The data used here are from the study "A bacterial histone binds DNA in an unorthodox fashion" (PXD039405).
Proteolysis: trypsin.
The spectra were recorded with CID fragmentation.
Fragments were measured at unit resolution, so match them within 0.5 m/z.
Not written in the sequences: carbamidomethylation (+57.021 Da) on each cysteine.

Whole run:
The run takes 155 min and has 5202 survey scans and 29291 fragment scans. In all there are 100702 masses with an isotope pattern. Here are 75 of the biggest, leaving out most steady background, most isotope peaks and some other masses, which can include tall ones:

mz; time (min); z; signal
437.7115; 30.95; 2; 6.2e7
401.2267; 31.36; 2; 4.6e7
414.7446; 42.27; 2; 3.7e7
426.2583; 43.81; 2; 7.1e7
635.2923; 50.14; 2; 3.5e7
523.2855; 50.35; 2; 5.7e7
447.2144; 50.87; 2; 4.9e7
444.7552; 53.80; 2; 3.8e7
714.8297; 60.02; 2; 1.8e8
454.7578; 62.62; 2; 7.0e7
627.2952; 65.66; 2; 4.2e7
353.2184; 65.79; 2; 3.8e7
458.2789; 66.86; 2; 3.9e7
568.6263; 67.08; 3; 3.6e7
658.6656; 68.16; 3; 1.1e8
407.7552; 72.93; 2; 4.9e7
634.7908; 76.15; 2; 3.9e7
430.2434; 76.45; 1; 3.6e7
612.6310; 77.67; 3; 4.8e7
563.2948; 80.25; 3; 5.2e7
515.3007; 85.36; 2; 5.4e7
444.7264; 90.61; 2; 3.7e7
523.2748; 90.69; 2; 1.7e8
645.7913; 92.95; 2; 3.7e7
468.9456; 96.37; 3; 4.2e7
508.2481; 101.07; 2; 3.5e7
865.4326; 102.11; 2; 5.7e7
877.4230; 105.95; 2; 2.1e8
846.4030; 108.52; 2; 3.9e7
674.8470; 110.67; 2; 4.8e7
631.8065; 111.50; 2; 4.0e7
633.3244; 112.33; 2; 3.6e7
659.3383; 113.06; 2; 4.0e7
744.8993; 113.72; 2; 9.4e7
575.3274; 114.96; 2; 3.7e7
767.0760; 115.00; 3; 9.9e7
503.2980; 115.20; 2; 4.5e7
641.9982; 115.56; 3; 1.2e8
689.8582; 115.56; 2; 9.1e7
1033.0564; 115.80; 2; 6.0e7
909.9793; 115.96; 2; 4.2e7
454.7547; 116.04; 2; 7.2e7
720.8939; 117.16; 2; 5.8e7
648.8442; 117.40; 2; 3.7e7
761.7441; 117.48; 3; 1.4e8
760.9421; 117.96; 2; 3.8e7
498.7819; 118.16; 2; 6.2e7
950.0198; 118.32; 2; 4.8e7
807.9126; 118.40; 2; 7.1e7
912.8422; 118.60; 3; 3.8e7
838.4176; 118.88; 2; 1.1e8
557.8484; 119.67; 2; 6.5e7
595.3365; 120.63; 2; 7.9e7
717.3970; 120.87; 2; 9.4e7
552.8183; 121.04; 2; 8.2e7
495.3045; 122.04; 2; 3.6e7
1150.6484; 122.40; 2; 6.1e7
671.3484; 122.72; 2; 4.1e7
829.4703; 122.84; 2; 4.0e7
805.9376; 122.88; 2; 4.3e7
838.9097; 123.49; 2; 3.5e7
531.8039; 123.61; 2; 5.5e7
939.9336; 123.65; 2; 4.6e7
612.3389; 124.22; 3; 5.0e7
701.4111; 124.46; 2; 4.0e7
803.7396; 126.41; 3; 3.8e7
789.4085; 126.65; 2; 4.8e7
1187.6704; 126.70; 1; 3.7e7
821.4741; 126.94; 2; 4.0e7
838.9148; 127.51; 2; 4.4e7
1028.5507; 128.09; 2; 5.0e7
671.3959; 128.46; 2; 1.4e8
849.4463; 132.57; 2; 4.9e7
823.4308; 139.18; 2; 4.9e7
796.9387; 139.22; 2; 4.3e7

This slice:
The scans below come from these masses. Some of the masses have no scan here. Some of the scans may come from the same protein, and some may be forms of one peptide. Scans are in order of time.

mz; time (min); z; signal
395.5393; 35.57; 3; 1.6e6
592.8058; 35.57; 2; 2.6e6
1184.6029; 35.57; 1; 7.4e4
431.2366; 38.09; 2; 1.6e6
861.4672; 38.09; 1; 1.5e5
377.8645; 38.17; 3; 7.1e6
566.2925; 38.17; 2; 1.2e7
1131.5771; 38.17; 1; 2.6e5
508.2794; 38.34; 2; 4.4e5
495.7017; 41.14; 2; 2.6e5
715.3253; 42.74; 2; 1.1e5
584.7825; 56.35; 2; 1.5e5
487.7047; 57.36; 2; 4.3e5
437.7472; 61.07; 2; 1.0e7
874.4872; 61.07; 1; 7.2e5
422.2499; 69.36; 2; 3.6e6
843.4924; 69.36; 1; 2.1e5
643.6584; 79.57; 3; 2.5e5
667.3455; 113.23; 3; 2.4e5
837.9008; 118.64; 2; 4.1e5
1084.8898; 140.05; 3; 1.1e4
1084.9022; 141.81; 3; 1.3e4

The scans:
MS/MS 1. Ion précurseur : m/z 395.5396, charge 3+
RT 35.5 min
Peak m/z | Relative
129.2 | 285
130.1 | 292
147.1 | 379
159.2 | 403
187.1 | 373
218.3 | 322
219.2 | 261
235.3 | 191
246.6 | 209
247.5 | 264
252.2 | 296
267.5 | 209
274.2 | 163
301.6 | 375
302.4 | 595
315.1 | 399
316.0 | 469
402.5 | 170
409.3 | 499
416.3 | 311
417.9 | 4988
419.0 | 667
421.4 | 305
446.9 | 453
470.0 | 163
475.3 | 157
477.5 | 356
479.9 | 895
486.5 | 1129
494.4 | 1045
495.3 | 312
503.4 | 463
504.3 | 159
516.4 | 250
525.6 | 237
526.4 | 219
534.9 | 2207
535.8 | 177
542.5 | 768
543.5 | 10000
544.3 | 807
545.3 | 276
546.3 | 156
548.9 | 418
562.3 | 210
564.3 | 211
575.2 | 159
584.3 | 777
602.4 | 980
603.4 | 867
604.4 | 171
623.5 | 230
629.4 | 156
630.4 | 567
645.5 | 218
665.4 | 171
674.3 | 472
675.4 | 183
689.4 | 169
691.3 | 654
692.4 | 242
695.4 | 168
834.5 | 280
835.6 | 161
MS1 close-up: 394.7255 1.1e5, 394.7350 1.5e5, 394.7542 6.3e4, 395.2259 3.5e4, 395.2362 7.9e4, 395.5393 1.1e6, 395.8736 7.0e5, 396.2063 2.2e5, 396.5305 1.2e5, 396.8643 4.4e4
Peak identities:
147.1,y1 +K
218.3,y2 +A
494.4,y4 +LY
623.5,y5 +E
834.5,y7 +PN
417.9,y7^2+
486.5,y8^2+ +H
543.5,y9^2+ +N
562.3,b5
691.3,b6 +E
130.1,y1-17
495.3,y4 isotope
692.4,b6 isotope
835.6,y7 isotope
Rank 1: VNHPNELYAK
Match confidence: very strong
Source protein: Small ribosomal subunit protein bS1 (rpsA, Q6MP05)

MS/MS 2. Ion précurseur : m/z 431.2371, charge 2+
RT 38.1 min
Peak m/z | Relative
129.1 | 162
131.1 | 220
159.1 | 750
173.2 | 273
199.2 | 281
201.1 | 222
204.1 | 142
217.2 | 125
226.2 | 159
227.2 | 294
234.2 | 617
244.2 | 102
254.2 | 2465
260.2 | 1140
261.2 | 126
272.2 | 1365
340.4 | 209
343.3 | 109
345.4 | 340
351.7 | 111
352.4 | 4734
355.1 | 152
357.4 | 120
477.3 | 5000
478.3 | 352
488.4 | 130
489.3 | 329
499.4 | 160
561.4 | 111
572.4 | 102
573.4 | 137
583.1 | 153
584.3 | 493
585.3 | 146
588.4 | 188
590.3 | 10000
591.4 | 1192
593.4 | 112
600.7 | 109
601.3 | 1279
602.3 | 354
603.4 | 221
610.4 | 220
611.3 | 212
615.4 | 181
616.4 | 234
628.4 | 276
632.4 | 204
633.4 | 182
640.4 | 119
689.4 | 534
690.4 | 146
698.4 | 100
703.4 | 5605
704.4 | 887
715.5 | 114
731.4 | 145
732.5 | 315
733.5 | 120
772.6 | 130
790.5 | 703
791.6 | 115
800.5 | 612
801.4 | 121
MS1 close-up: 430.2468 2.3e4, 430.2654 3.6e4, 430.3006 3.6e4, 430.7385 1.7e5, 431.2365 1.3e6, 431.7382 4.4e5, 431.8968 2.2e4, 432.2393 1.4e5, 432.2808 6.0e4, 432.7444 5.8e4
Peak identities:
234.2,y2 +SK
477.3,y4 +NE
590.3,y5 +I
703.4,y6 +I
352.4,y6^2+
790.5,y7 +S
159.1,b2 +AS
272.2,b3 +I
628.4,b6 +INE
254.2,b3-18
610.4,b6-18
131.1,a2
478.3,y4 isotope
591.4,y5 isotope
704.4,y6 isotope
791.6,y7 isotope
Rank 1: ASIINESK
Match confidence: very strong
Source protein: FHA domain-containing protein (Bd0472, Q6MQJ4)

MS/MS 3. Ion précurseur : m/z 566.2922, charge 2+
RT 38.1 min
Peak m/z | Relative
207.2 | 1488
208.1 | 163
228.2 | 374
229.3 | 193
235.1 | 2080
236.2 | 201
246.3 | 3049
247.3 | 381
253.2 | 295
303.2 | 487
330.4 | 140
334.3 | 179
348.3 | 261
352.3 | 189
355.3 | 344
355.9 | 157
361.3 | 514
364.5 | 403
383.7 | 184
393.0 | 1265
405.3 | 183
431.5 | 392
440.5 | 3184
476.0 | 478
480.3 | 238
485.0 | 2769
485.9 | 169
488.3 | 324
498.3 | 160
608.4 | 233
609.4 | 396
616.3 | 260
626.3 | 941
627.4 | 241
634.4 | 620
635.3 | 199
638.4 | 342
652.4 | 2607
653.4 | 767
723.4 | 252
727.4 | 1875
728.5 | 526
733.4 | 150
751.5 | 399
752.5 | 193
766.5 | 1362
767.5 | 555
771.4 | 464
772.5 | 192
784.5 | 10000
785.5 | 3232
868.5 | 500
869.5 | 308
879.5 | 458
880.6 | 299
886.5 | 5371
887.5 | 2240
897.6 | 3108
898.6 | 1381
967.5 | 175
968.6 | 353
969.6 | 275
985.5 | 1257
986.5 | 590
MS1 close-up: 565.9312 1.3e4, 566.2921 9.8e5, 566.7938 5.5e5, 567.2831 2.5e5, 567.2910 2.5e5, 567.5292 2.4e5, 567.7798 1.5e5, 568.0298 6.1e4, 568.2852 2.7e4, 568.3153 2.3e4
Peak identities:
246.3,y2 +VK
361.3,y3 +D
498.3,y4 +H
626.3,y5 +Q
727.4,y6 +T
784.5,y7 +G
393.0,y7^2+
897.6,y8 +I
485.0,y9^2+ +A
235.1,b2 +YA
348.3,b3 +I
405.3,b4 +G
634.4,b6 +TQ
771.4,b7 +H
886.5,b8 +D
985.5,b9 +V
228.2,y2-18
480.3,y4-18
608.4,y5-18
609.4,y5-17
766.5,y7-18
879.5,y8-18
440.5,y8-18^2+
488.3,b5-18
616.3,b6-18
868.5,b8-18
967.5,b9-18
207.2,a2
627.4,y5 isotope
635.3,b6 isotope
728.5,y6 isotope
772.5,b7 isotope
785.5,y7 isotope
887.5,b8 isotope
898.6,y8 isotope
986.5,b9 isotope
Rank 1: YAIGTQHDVK
Match confidence: very strong
Source protein: Small ribosomal subunit protein bS1 (rpsA, Q6MP05)

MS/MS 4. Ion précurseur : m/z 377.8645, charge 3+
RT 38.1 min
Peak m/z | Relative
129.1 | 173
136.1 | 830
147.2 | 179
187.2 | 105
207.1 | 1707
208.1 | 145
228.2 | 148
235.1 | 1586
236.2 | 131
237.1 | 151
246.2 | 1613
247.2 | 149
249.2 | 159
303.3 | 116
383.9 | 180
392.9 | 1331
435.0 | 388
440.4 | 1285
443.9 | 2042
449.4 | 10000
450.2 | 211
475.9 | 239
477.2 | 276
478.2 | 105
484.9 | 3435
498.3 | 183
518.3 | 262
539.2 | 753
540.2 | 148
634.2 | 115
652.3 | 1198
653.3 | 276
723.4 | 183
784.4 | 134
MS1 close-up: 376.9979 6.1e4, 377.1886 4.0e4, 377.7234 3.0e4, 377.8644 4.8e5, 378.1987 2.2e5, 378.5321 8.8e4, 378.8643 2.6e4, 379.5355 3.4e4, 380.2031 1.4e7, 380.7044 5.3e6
Same neutral mass as scan 3, at another charge and at about the same time. Shared peaks include scan 3's b2, y2, y7^2+ and y9^2+.
Peak identities:
246.2,y2 +VK
392.9,y7^2+
449.4,y8^2+ +I
484.9,y9^2+ +A
235.1,b2 +YA
443.9,b8^2+
440.4,y8-18^2+
475.9,y9-18^2+
435.0,b8-18^2+
207.1,a2
136.1,Y immonium
Rank 1: YAIGTQHDVK
Match confidence: very strong
Source protein: Small ribosomal subunit protein bS1 (rpsA, Q6MP05)

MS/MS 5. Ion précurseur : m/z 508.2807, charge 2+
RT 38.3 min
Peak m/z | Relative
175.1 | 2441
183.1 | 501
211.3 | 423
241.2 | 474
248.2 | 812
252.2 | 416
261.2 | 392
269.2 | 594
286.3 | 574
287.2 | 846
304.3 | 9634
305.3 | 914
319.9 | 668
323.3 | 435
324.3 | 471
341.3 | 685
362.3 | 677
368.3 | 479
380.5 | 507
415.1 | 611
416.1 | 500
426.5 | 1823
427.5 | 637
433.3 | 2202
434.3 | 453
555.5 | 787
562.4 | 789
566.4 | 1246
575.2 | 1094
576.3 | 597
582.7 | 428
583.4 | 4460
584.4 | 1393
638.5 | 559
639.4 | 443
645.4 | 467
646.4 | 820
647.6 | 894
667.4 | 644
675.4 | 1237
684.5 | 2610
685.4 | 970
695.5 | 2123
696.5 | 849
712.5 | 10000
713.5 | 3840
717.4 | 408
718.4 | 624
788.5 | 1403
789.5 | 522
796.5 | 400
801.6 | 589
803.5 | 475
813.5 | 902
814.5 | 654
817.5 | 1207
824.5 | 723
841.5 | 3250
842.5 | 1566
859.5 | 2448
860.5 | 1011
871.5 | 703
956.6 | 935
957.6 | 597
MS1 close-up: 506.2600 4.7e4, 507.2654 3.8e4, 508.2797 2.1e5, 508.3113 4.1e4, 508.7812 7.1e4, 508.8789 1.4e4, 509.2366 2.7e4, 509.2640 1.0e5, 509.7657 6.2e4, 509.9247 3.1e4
Peak identities:
175.1,y1 +R
304.3,y2 +E
433.3,y3 +E
562.4,y4 +E
675.4,y5 +L
788.5,y6 +L
859.5,y7 +A
341.3,b3 +RAL
583.4,b5 +LE
712.5,b6 +E
841.5,b7 +E
286.3,y2-18
287.2,y2-17
211.3,b2-17
323.3,b3-18
324.3,b3-17
566.4,b5-17
695.5,b6-17
824.5,b7-17
555.5,a5
684.5,a6
813.5,a7
434.3,y3 isotope
584.4,b5 isotope
696.5,b6-17 isotope
713.5,b6 isotope
789.5,y6 isotope
860.5,y7 isotope
Rank 1: RALLEEER
Match confidence: very strong
Source protein: Small ribosomal subunit protein bS1 (rpsA, Q6MP05)

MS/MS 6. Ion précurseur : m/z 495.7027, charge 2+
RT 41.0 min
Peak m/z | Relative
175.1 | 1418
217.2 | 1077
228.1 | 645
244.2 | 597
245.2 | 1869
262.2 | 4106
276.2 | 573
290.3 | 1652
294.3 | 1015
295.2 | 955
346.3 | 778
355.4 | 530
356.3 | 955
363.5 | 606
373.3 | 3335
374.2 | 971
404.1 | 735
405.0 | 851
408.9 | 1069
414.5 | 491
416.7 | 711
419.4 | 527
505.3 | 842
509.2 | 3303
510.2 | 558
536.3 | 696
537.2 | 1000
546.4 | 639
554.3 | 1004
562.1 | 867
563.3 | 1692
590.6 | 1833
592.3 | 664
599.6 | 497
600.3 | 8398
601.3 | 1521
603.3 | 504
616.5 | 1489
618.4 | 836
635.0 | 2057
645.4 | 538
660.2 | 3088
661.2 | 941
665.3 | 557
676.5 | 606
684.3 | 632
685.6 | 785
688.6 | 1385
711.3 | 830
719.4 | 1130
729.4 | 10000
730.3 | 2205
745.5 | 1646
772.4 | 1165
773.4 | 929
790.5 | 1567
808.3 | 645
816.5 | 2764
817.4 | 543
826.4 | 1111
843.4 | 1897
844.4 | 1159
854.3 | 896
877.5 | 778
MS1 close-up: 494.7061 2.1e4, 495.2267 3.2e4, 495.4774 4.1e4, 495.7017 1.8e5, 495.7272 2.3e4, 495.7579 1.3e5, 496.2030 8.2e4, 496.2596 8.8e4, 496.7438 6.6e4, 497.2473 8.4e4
Peak identities:
175.1,y1 +R
290.3,y2 +D
600.3,y4 +YM[Oxidation]
729.4,y5 +E
843.4,y6 +N
262.2,b2 +FN
554.3,b4 +EY
816.5,b6 +M[Oxidation]D
711.3,y5-18
244.2,b2-18
245.2,b2-17
373.3,b3-18
536.3,b4-18
537.2,b4-17
684.3,b5-17
601.3,y4 isotope
730.3,y5 isotope
817.4,b6 isotope
844.4,y6 isotope
Rank 1: FNEYM[Oxidation]DR
Match confidence: very strong
Source protein: FHA domain-containing protein (Bd0472, Q6MQJ4)

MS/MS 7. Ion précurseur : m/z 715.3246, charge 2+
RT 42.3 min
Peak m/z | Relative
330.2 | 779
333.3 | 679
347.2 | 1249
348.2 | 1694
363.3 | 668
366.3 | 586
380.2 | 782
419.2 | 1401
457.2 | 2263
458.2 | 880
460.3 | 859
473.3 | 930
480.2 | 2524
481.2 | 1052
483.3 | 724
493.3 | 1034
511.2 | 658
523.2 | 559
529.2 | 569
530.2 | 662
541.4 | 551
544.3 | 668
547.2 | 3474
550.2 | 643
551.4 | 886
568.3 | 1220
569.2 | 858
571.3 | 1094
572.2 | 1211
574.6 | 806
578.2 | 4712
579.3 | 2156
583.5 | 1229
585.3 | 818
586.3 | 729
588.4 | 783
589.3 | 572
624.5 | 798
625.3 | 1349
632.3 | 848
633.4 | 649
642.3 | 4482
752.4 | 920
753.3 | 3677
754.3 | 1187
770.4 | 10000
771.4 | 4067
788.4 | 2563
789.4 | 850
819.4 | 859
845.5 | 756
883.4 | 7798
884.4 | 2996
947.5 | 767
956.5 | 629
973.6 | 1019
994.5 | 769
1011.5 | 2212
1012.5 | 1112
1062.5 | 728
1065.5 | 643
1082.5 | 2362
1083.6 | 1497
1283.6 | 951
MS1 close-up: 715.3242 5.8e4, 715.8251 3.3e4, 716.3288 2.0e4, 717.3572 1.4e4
Peak identities:
457.2,y3 +M[Oxidation]YK
585.3,y4 +Q
642.3,y5 +G
770.4,y6 +Q
883.4,y7 +L
1011.5,y8 +Q
1082.5,y9 +A
348.2,b3 +AEM[Oxidation]
419.2,b4 +A
547.2,b5 +Q
788.4,b7 +LQ
845.5,b8 +G
973.6,b9 +Q
1283.6,b11 +M[Oxidation]Y
568.3,y4-17
624.5,y5-18
625.3,y5-17
753.3,y6-17
994.5,y8-17
1065.5,y9-17
330.2,b3-18
529.2,b5-18
530.2,b5-17
956.5,b9-17
632.3,a6
458.2,y3 isotope
754.3,y6-17 isotope
771.4,y6 isotope
789.4,b7 isotope
884.4,y7 isotope
1012.5,y8 isotope
1083.6,y9 isotope
Rank 1: AEM[Oxidation]AQLQGQM[Oxidation]YK
Match confidence: weak
Also possible: AEM[Oxidation]AQIQGQM[Oxidation]YK [weak]
These differ only by I and L, which have the same mass.
Source protein: FHA domain-containing protein (Bd0472, Q6MQJ4)

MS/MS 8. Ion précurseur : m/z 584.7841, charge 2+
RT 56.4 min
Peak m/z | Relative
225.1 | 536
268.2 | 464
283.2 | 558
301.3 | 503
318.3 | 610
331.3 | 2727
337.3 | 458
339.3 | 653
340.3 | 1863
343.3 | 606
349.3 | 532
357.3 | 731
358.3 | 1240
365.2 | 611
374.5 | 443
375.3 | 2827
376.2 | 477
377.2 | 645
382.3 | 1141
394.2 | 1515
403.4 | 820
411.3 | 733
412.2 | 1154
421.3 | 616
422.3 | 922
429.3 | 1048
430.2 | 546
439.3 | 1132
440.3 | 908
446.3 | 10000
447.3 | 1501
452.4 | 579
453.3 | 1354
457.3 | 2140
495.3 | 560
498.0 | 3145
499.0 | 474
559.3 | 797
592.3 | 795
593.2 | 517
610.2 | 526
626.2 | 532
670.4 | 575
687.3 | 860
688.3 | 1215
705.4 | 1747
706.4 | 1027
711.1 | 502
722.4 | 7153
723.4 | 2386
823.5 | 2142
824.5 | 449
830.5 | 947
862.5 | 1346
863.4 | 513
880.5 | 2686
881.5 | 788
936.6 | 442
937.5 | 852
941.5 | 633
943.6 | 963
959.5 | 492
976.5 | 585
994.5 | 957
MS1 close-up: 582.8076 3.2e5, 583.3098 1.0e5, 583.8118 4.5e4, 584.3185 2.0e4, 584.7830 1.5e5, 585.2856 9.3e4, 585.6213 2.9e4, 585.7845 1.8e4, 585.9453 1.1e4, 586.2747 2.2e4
Peak identities:
331.3,y3 +GVR
446.3,y4 +N[Deamidated]
559.3,y5 +L
722.4,y6 +Y
823.5,y7 +T
412.2,y7^2+
880.5,y8 +G
498.0,y9^2+ +N
447.3,b5
610.2,b6 +Y
723.4,b7 +L
862.5,y8-18
592.3,b6-18
429.3,b5-18 or y4-17
705.4,b7-18 or y6-17
994.5,y9 or b10
824.5,y7 isotope
881.5,y8 isotope
Rank 1: SSNGTYLN[Deamidated]GVR
Match confidence: very strong
Source protein: FHA domain-containing protein (Bd0472, Q6MQJ4)

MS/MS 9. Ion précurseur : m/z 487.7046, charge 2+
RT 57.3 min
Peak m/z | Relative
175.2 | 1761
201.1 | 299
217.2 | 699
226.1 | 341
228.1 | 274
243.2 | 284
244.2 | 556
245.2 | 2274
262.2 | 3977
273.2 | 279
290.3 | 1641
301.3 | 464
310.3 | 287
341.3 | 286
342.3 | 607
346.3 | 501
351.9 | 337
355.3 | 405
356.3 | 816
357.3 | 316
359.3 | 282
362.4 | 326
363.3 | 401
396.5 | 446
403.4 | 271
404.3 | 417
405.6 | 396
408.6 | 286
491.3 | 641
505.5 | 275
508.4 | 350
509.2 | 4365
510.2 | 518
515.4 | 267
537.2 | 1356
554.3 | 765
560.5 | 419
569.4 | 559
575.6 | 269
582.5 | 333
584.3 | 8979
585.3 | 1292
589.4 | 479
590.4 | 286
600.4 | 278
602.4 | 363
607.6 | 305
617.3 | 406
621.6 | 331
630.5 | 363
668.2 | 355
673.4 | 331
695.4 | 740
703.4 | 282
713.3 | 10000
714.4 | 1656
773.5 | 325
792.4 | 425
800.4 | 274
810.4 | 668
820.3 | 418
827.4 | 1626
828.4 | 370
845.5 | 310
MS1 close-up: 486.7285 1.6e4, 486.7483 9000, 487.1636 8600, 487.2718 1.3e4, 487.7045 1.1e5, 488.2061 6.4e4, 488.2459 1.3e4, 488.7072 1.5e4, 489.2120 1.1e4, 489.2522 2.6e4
Relative to scan 6, the neutral mass is about 16.00 Da lighter. Shared peaks include that scan's b2, b4, y1 and y2. Moved by the same mass: that scan's b6 to 800.4, y4 to 584.3, y5 to 713.3, y6 to 827.4.
Peak identities:
175.2,y1 +R
290.3,y2 +D
584.3,y4 +YM
713.3,y5 +E
827.4,y6 +N
262.2,b2 +FN
554.3,b4 +EY
800.4,b6 +MD
273.2,y2-17
695.4,y5-18
810.4,y6-17
244.2,b2-18
245.2,b2-17
537.2,b4-17
363.3,a3
585.3,y4 isotope
714.4,y5 isotope
828.4,y6 isotope
Rank 1: FNEYMDR
Match confidence: very strong
Source protein: FHA domain-containing protein (Bd0472, Q6MQJ4)

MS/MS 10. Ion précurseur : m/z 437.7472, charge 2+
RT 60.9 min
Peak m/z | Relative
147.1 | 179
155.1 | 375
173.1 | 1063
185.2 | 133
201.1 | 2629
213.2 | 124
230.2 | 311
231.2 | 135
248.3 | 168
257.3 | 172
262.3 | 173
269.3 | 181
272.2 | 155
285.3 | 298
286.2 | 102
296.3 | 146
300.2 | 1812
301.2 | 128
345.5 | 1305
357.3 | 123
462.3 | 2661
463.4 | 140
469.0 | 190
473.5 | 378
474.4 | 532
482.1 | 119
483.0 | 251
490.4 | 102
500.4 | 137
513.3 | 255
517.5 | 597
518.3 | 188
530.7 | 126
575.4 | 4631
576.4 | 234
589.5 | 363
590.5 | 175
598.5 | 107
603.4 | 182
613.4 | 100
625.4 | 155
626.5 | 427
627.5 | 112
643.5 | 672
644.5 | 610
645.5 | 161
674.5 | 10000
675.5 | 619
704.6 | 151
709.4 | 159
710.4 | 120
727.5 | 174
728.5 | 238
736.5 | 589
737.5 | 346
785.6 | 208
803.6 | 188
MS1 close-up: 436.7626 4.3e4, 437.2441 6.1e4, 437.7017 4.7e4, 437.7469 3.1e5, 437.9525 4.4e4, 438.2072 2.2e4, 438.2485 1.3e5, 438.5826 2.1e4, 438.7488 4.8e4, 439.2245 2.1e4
Peak identities:
462.3,y4
575.4,y5 +I
674.5,y6 +V
201.1,b2 +AE
300.2,b3 +V
728.5,b7
785.6,y7-18
173.1,a2
463.4,y4 isotope
576.4,y5 isotope
675.5,y6 isotope
Rank 1: AEVISIDK
Match confidence: very strong
Source protein: Small ribosomal subunit protein bS1 (rpsA, Q6MP05)

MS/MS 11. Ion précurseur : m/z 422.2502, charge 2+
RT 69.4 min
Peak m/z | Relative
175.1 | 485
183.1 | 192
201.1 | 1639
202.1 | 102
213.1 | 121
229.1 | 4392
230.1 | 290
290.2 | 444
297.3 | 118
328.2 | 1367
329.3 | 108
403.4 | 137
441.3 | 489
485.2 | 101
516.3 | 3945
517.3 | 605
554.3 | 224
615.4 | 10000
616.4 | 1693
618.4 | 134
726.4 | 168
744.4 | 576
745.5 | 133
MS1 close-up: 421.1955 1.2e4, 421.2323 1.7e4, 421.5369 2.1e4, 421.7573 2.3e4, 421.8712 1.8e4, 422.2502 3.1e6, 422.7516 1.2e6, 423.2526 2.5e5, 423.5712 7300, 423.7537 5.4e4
Peak identities:
175.1,y1 +R
290.2,y2 +D
516.3,y4 +LI
615.4,y5 +V
744.4,y6 +E
229.1,b2 +VE
328.2,b3 +V
441.3,b4 +L
554.3,b5 +I
726.4,y6-18
201.1,a2
517.3,y4 isotope
616.4,y5 isotope
745.5,y6 isotope
Rank 1: VEVLIDR
Match confidence: very strong
Source protein: Small ribosomal subunit protein bS1 (rpsA, Q6MP05)

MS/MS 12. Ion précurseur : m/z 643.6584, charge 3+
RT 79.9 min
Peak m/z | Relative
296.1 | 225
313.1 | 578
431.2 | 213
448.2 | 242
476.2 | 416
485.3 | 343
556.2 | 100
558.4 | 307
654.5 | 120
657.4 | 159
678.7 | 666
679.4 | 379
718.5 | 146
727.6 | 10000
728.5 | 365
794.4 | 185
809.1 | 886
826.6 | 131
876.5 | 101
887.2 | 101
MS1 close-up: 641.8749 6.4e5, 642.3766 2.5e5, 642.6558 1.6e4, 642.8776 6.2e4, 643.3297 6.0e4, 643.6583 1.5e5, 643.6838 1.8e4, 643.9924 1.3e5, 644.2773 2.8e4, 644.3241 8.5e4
Peak identities: -
Rank 1: unknown

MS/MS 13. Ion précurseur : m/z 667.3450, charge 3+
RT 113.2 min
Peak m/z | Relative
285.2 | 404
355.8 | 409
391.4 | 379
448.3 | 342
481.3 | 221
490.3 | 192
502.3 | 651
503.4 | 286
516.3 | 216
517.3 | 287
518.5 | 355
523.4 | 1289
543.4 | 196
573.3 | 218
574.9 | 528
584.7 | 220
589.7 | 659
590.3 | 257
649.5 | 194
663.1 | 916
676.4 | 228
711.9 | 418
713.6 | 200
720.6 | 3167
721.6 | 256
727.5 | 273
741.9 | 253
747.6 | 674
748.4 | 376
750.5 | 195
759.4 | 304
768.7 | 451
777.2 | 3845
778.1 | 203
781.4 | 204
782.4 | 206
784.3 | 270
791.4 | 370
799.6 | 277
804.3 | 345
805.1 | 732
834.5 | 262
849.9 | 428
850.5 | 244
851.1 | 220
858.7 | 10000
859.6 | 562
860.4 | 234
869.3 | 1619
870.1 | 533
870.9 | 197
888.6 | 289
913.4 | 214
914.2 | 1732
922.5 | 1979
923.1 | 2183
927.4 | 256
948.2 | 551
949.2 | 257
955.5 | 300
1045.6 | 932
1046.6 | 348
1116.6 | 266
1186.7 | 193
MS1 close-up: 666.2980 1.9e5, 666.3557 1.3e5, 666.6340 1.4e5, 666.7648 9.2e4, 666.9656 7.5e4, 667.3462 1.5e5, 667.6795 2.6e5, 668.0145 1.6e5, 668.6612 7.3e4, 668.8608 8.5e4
Peak identities:
502.3,y4
649.5,y5 +F
834.5,y7 +NA
1045.6,y9 +PN
523.4,y9^2+
1116.6,y10 +A
663.1,y12^2+ +AH
777.2,y14^2+ +ID
858.7,y15^2+ +Y
922.5,y16^2+ +Q
285.2,b3 +GVQ
448.3,b4 +Y
955.5,b9
720.6,y13^2+ or y6
503.4,y4 isotope
1046.6,y9 isotope
Rank 1: GVQYIDAHAPNNAFEILK
Match confidence: very strong
Source protein: Lipid A biosynthesis lauroyl acyltransferase (msbB, Q6MMX3)

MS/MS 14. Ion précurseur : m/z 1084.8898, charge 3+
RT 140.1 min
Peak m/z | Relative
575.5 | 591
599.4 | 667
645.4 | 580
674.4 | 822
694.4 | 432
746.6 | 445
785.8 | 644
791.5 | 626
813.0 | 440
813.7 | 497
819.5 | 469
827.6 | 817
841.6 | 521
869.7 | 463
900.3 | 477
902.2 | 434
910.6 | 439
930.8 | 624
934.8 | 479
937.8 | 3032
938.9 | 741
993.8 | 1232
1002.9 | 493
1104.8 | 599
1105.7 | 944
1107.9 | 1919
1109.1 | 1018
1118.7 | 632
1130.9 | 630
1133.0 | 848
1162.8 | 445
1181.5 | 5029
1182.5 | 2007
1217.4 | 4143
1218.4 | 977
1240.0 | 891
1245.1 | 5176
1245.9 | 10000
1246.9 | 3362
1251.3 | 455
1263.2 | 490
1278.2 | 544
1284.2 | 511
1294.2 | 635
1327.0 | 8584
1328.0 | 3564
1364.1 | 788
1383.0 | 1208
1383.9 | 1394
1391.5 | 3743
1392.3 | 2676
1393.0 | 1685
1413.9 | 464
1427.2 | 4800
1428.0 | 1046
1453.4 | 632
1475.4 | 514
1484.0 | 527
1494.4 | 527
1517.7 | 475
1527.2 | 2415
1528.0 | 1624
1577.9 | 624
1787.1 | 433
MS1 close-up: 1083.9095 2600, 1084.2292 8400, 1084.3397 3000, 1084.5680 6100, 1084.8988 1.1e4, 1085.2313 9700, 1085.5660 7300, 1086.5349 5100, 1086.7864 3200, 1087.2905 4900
Peak identities:
1217.4,y10
694.4,y12^2+ +GL
993.8,y18^2+
1107.9,y20^2+ +VE
1181.5,y21^2+ +F
1245.1,y23^2+ +GA
1327.0,y24^2+ +Y
1391.5,y25^2+ +E
1527.2,y28^2+ +SLA
599.4,b6
819.5,b8 +YG
1218.4,y10 isotope
Rank 1: VVSLAEYGAFVELGEGIEGLIHVSEMSWTK selected as M+2
Match confidence: strong
Source protein: Small ribosomal subunit protein bS1 (rpsA, Q6MP05)

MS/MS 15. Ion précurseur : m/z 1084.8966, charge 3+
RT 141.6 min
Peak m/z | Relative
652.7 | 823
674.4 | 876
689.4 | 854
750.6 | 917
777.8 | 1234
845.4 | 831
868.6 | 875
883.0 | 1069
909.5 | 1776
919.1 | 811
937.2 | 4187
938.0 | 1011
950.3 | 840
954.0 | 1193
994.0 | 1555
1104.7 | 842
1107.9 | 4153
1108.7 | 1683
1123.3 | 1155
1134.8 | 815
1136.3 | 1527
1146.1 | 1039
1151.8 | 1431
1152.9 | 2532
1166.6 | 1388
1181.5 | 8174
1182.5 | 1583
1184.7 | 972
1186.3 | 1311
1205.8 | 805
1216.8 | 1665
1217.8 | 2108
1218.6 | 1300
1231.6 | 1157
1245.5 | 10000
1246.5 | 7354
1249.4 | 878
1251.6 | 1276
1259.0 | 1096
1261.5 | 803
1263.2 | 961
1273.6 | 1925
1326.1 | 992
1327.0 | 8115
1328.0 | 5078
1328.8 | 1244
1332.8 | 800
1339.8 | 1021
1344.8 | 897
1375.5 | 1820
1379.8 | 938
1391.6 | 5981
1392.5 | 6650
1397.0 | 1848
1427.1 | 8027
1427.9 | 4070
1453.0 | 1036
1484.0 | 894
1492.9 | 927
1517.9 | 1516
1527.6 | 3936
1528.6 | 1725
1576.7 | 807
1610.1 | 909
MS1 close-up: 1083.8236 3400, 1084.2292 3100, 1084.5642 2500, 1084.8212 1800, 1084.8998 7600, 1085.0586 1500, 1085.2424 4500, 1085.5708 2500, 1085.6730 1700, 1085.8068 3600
Peak identities:
1104.7,y9
937.2,y17^2+
1107.9,y20^2+ +VEL
1181.5,y21^2+ +F
1216.8,y22^2+ +A
1245.5,y23^2+ +G
1327.0,y24^2+ +Y
1391.6,y25^2+ +E
1427.1,y26^2+ +A
1576.7,y29^2+ +VSL
Rank 1: VVSLAEYGAFVELGEGIEGLIHVSEMSWTK selected as M+2
Match confidence: strong
Source protein: Small ribosomal subunit protein bS1 (rpsA, Q6MP05)

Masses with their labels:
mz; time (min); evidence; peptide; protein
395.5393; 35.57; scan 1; VNHPNELYAK; rpsA
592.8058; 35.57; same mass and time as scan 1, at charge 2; VNHPNELYAK; rpsA
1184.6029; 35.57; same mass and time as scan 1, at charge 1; VNHPNELYAK; rpsA
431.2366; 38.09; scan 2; ASIINESK; FHA domain-containing protein (Q6MQJ4)
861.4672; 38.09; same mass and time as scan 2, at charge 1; ASIINESK; FHA domain-containing protein (Q6MQJ4)
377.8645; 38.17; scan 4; YAIGTQHDVK; rpsA
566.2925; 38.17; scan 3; YAIGTQHDVK; rpsA
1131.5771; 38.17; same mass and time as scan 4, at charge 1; YAIGTQHDVK; rpsA
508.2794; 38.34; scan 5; RALLEEER; rpsA
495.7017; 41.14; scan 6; FNEYM[Oxidation]DR; FHA domain-containing protein (Q6MQJ4)
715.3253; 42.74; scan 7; AEM[Oxidation]AQLQGQM[Oxidation]YK (I or L uncertain); FHA domain-containing protein (Q6MQJ4)
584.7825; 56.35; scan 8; SSNGTYLN[Deamidated]GVR; FHA domain-containing protein (Q6MQJ4)
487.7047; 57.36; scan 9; FNEYMDR; FHA domain-containing protein (Q6MQJ4)
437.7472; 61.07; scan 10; AEVISIDK; rpsA
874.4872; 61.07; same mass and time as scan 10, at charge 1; AEVISIDK; rpsA
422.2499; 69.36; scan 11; VEVLIDR; rpsA
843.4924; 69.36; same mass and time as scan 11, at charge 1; VEVLIDR; rpsA
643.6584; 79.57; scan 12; unassigned; -
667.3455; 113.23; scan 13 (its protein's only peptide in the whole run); GVQYIDAHAPNNAFEILK; msbB (rests on one peptide)
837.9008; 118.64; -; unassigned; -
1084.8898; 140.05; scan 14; VVSLAEYGAFVELGEGIEGLIHVSEMSWTK selected as M+2; rpsA
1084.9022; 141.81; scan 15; VVSLAEYGAFVELGEGIEGLIHVSEMSWTK selected as M+2; rpsA

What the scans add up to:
- Scans 1, 3, 4, 5, 10, 11, 14 and 15: 6 peptides of Small ribosomal subunit protein bS1 (rpsA, Q6MP05). These scans cover residues 102-108, 204-211, 317-346, 435-444, 481-490 and 536-543 of its 595 residues.
- Scans 2, 6, 7, 8 and 9: 4 peptides of FHA domain-containing protein (Bd0472, Q6MQJ4). These scans cover residues 61-71, 177-183, 227-234 and 482-493 of its 557 residues.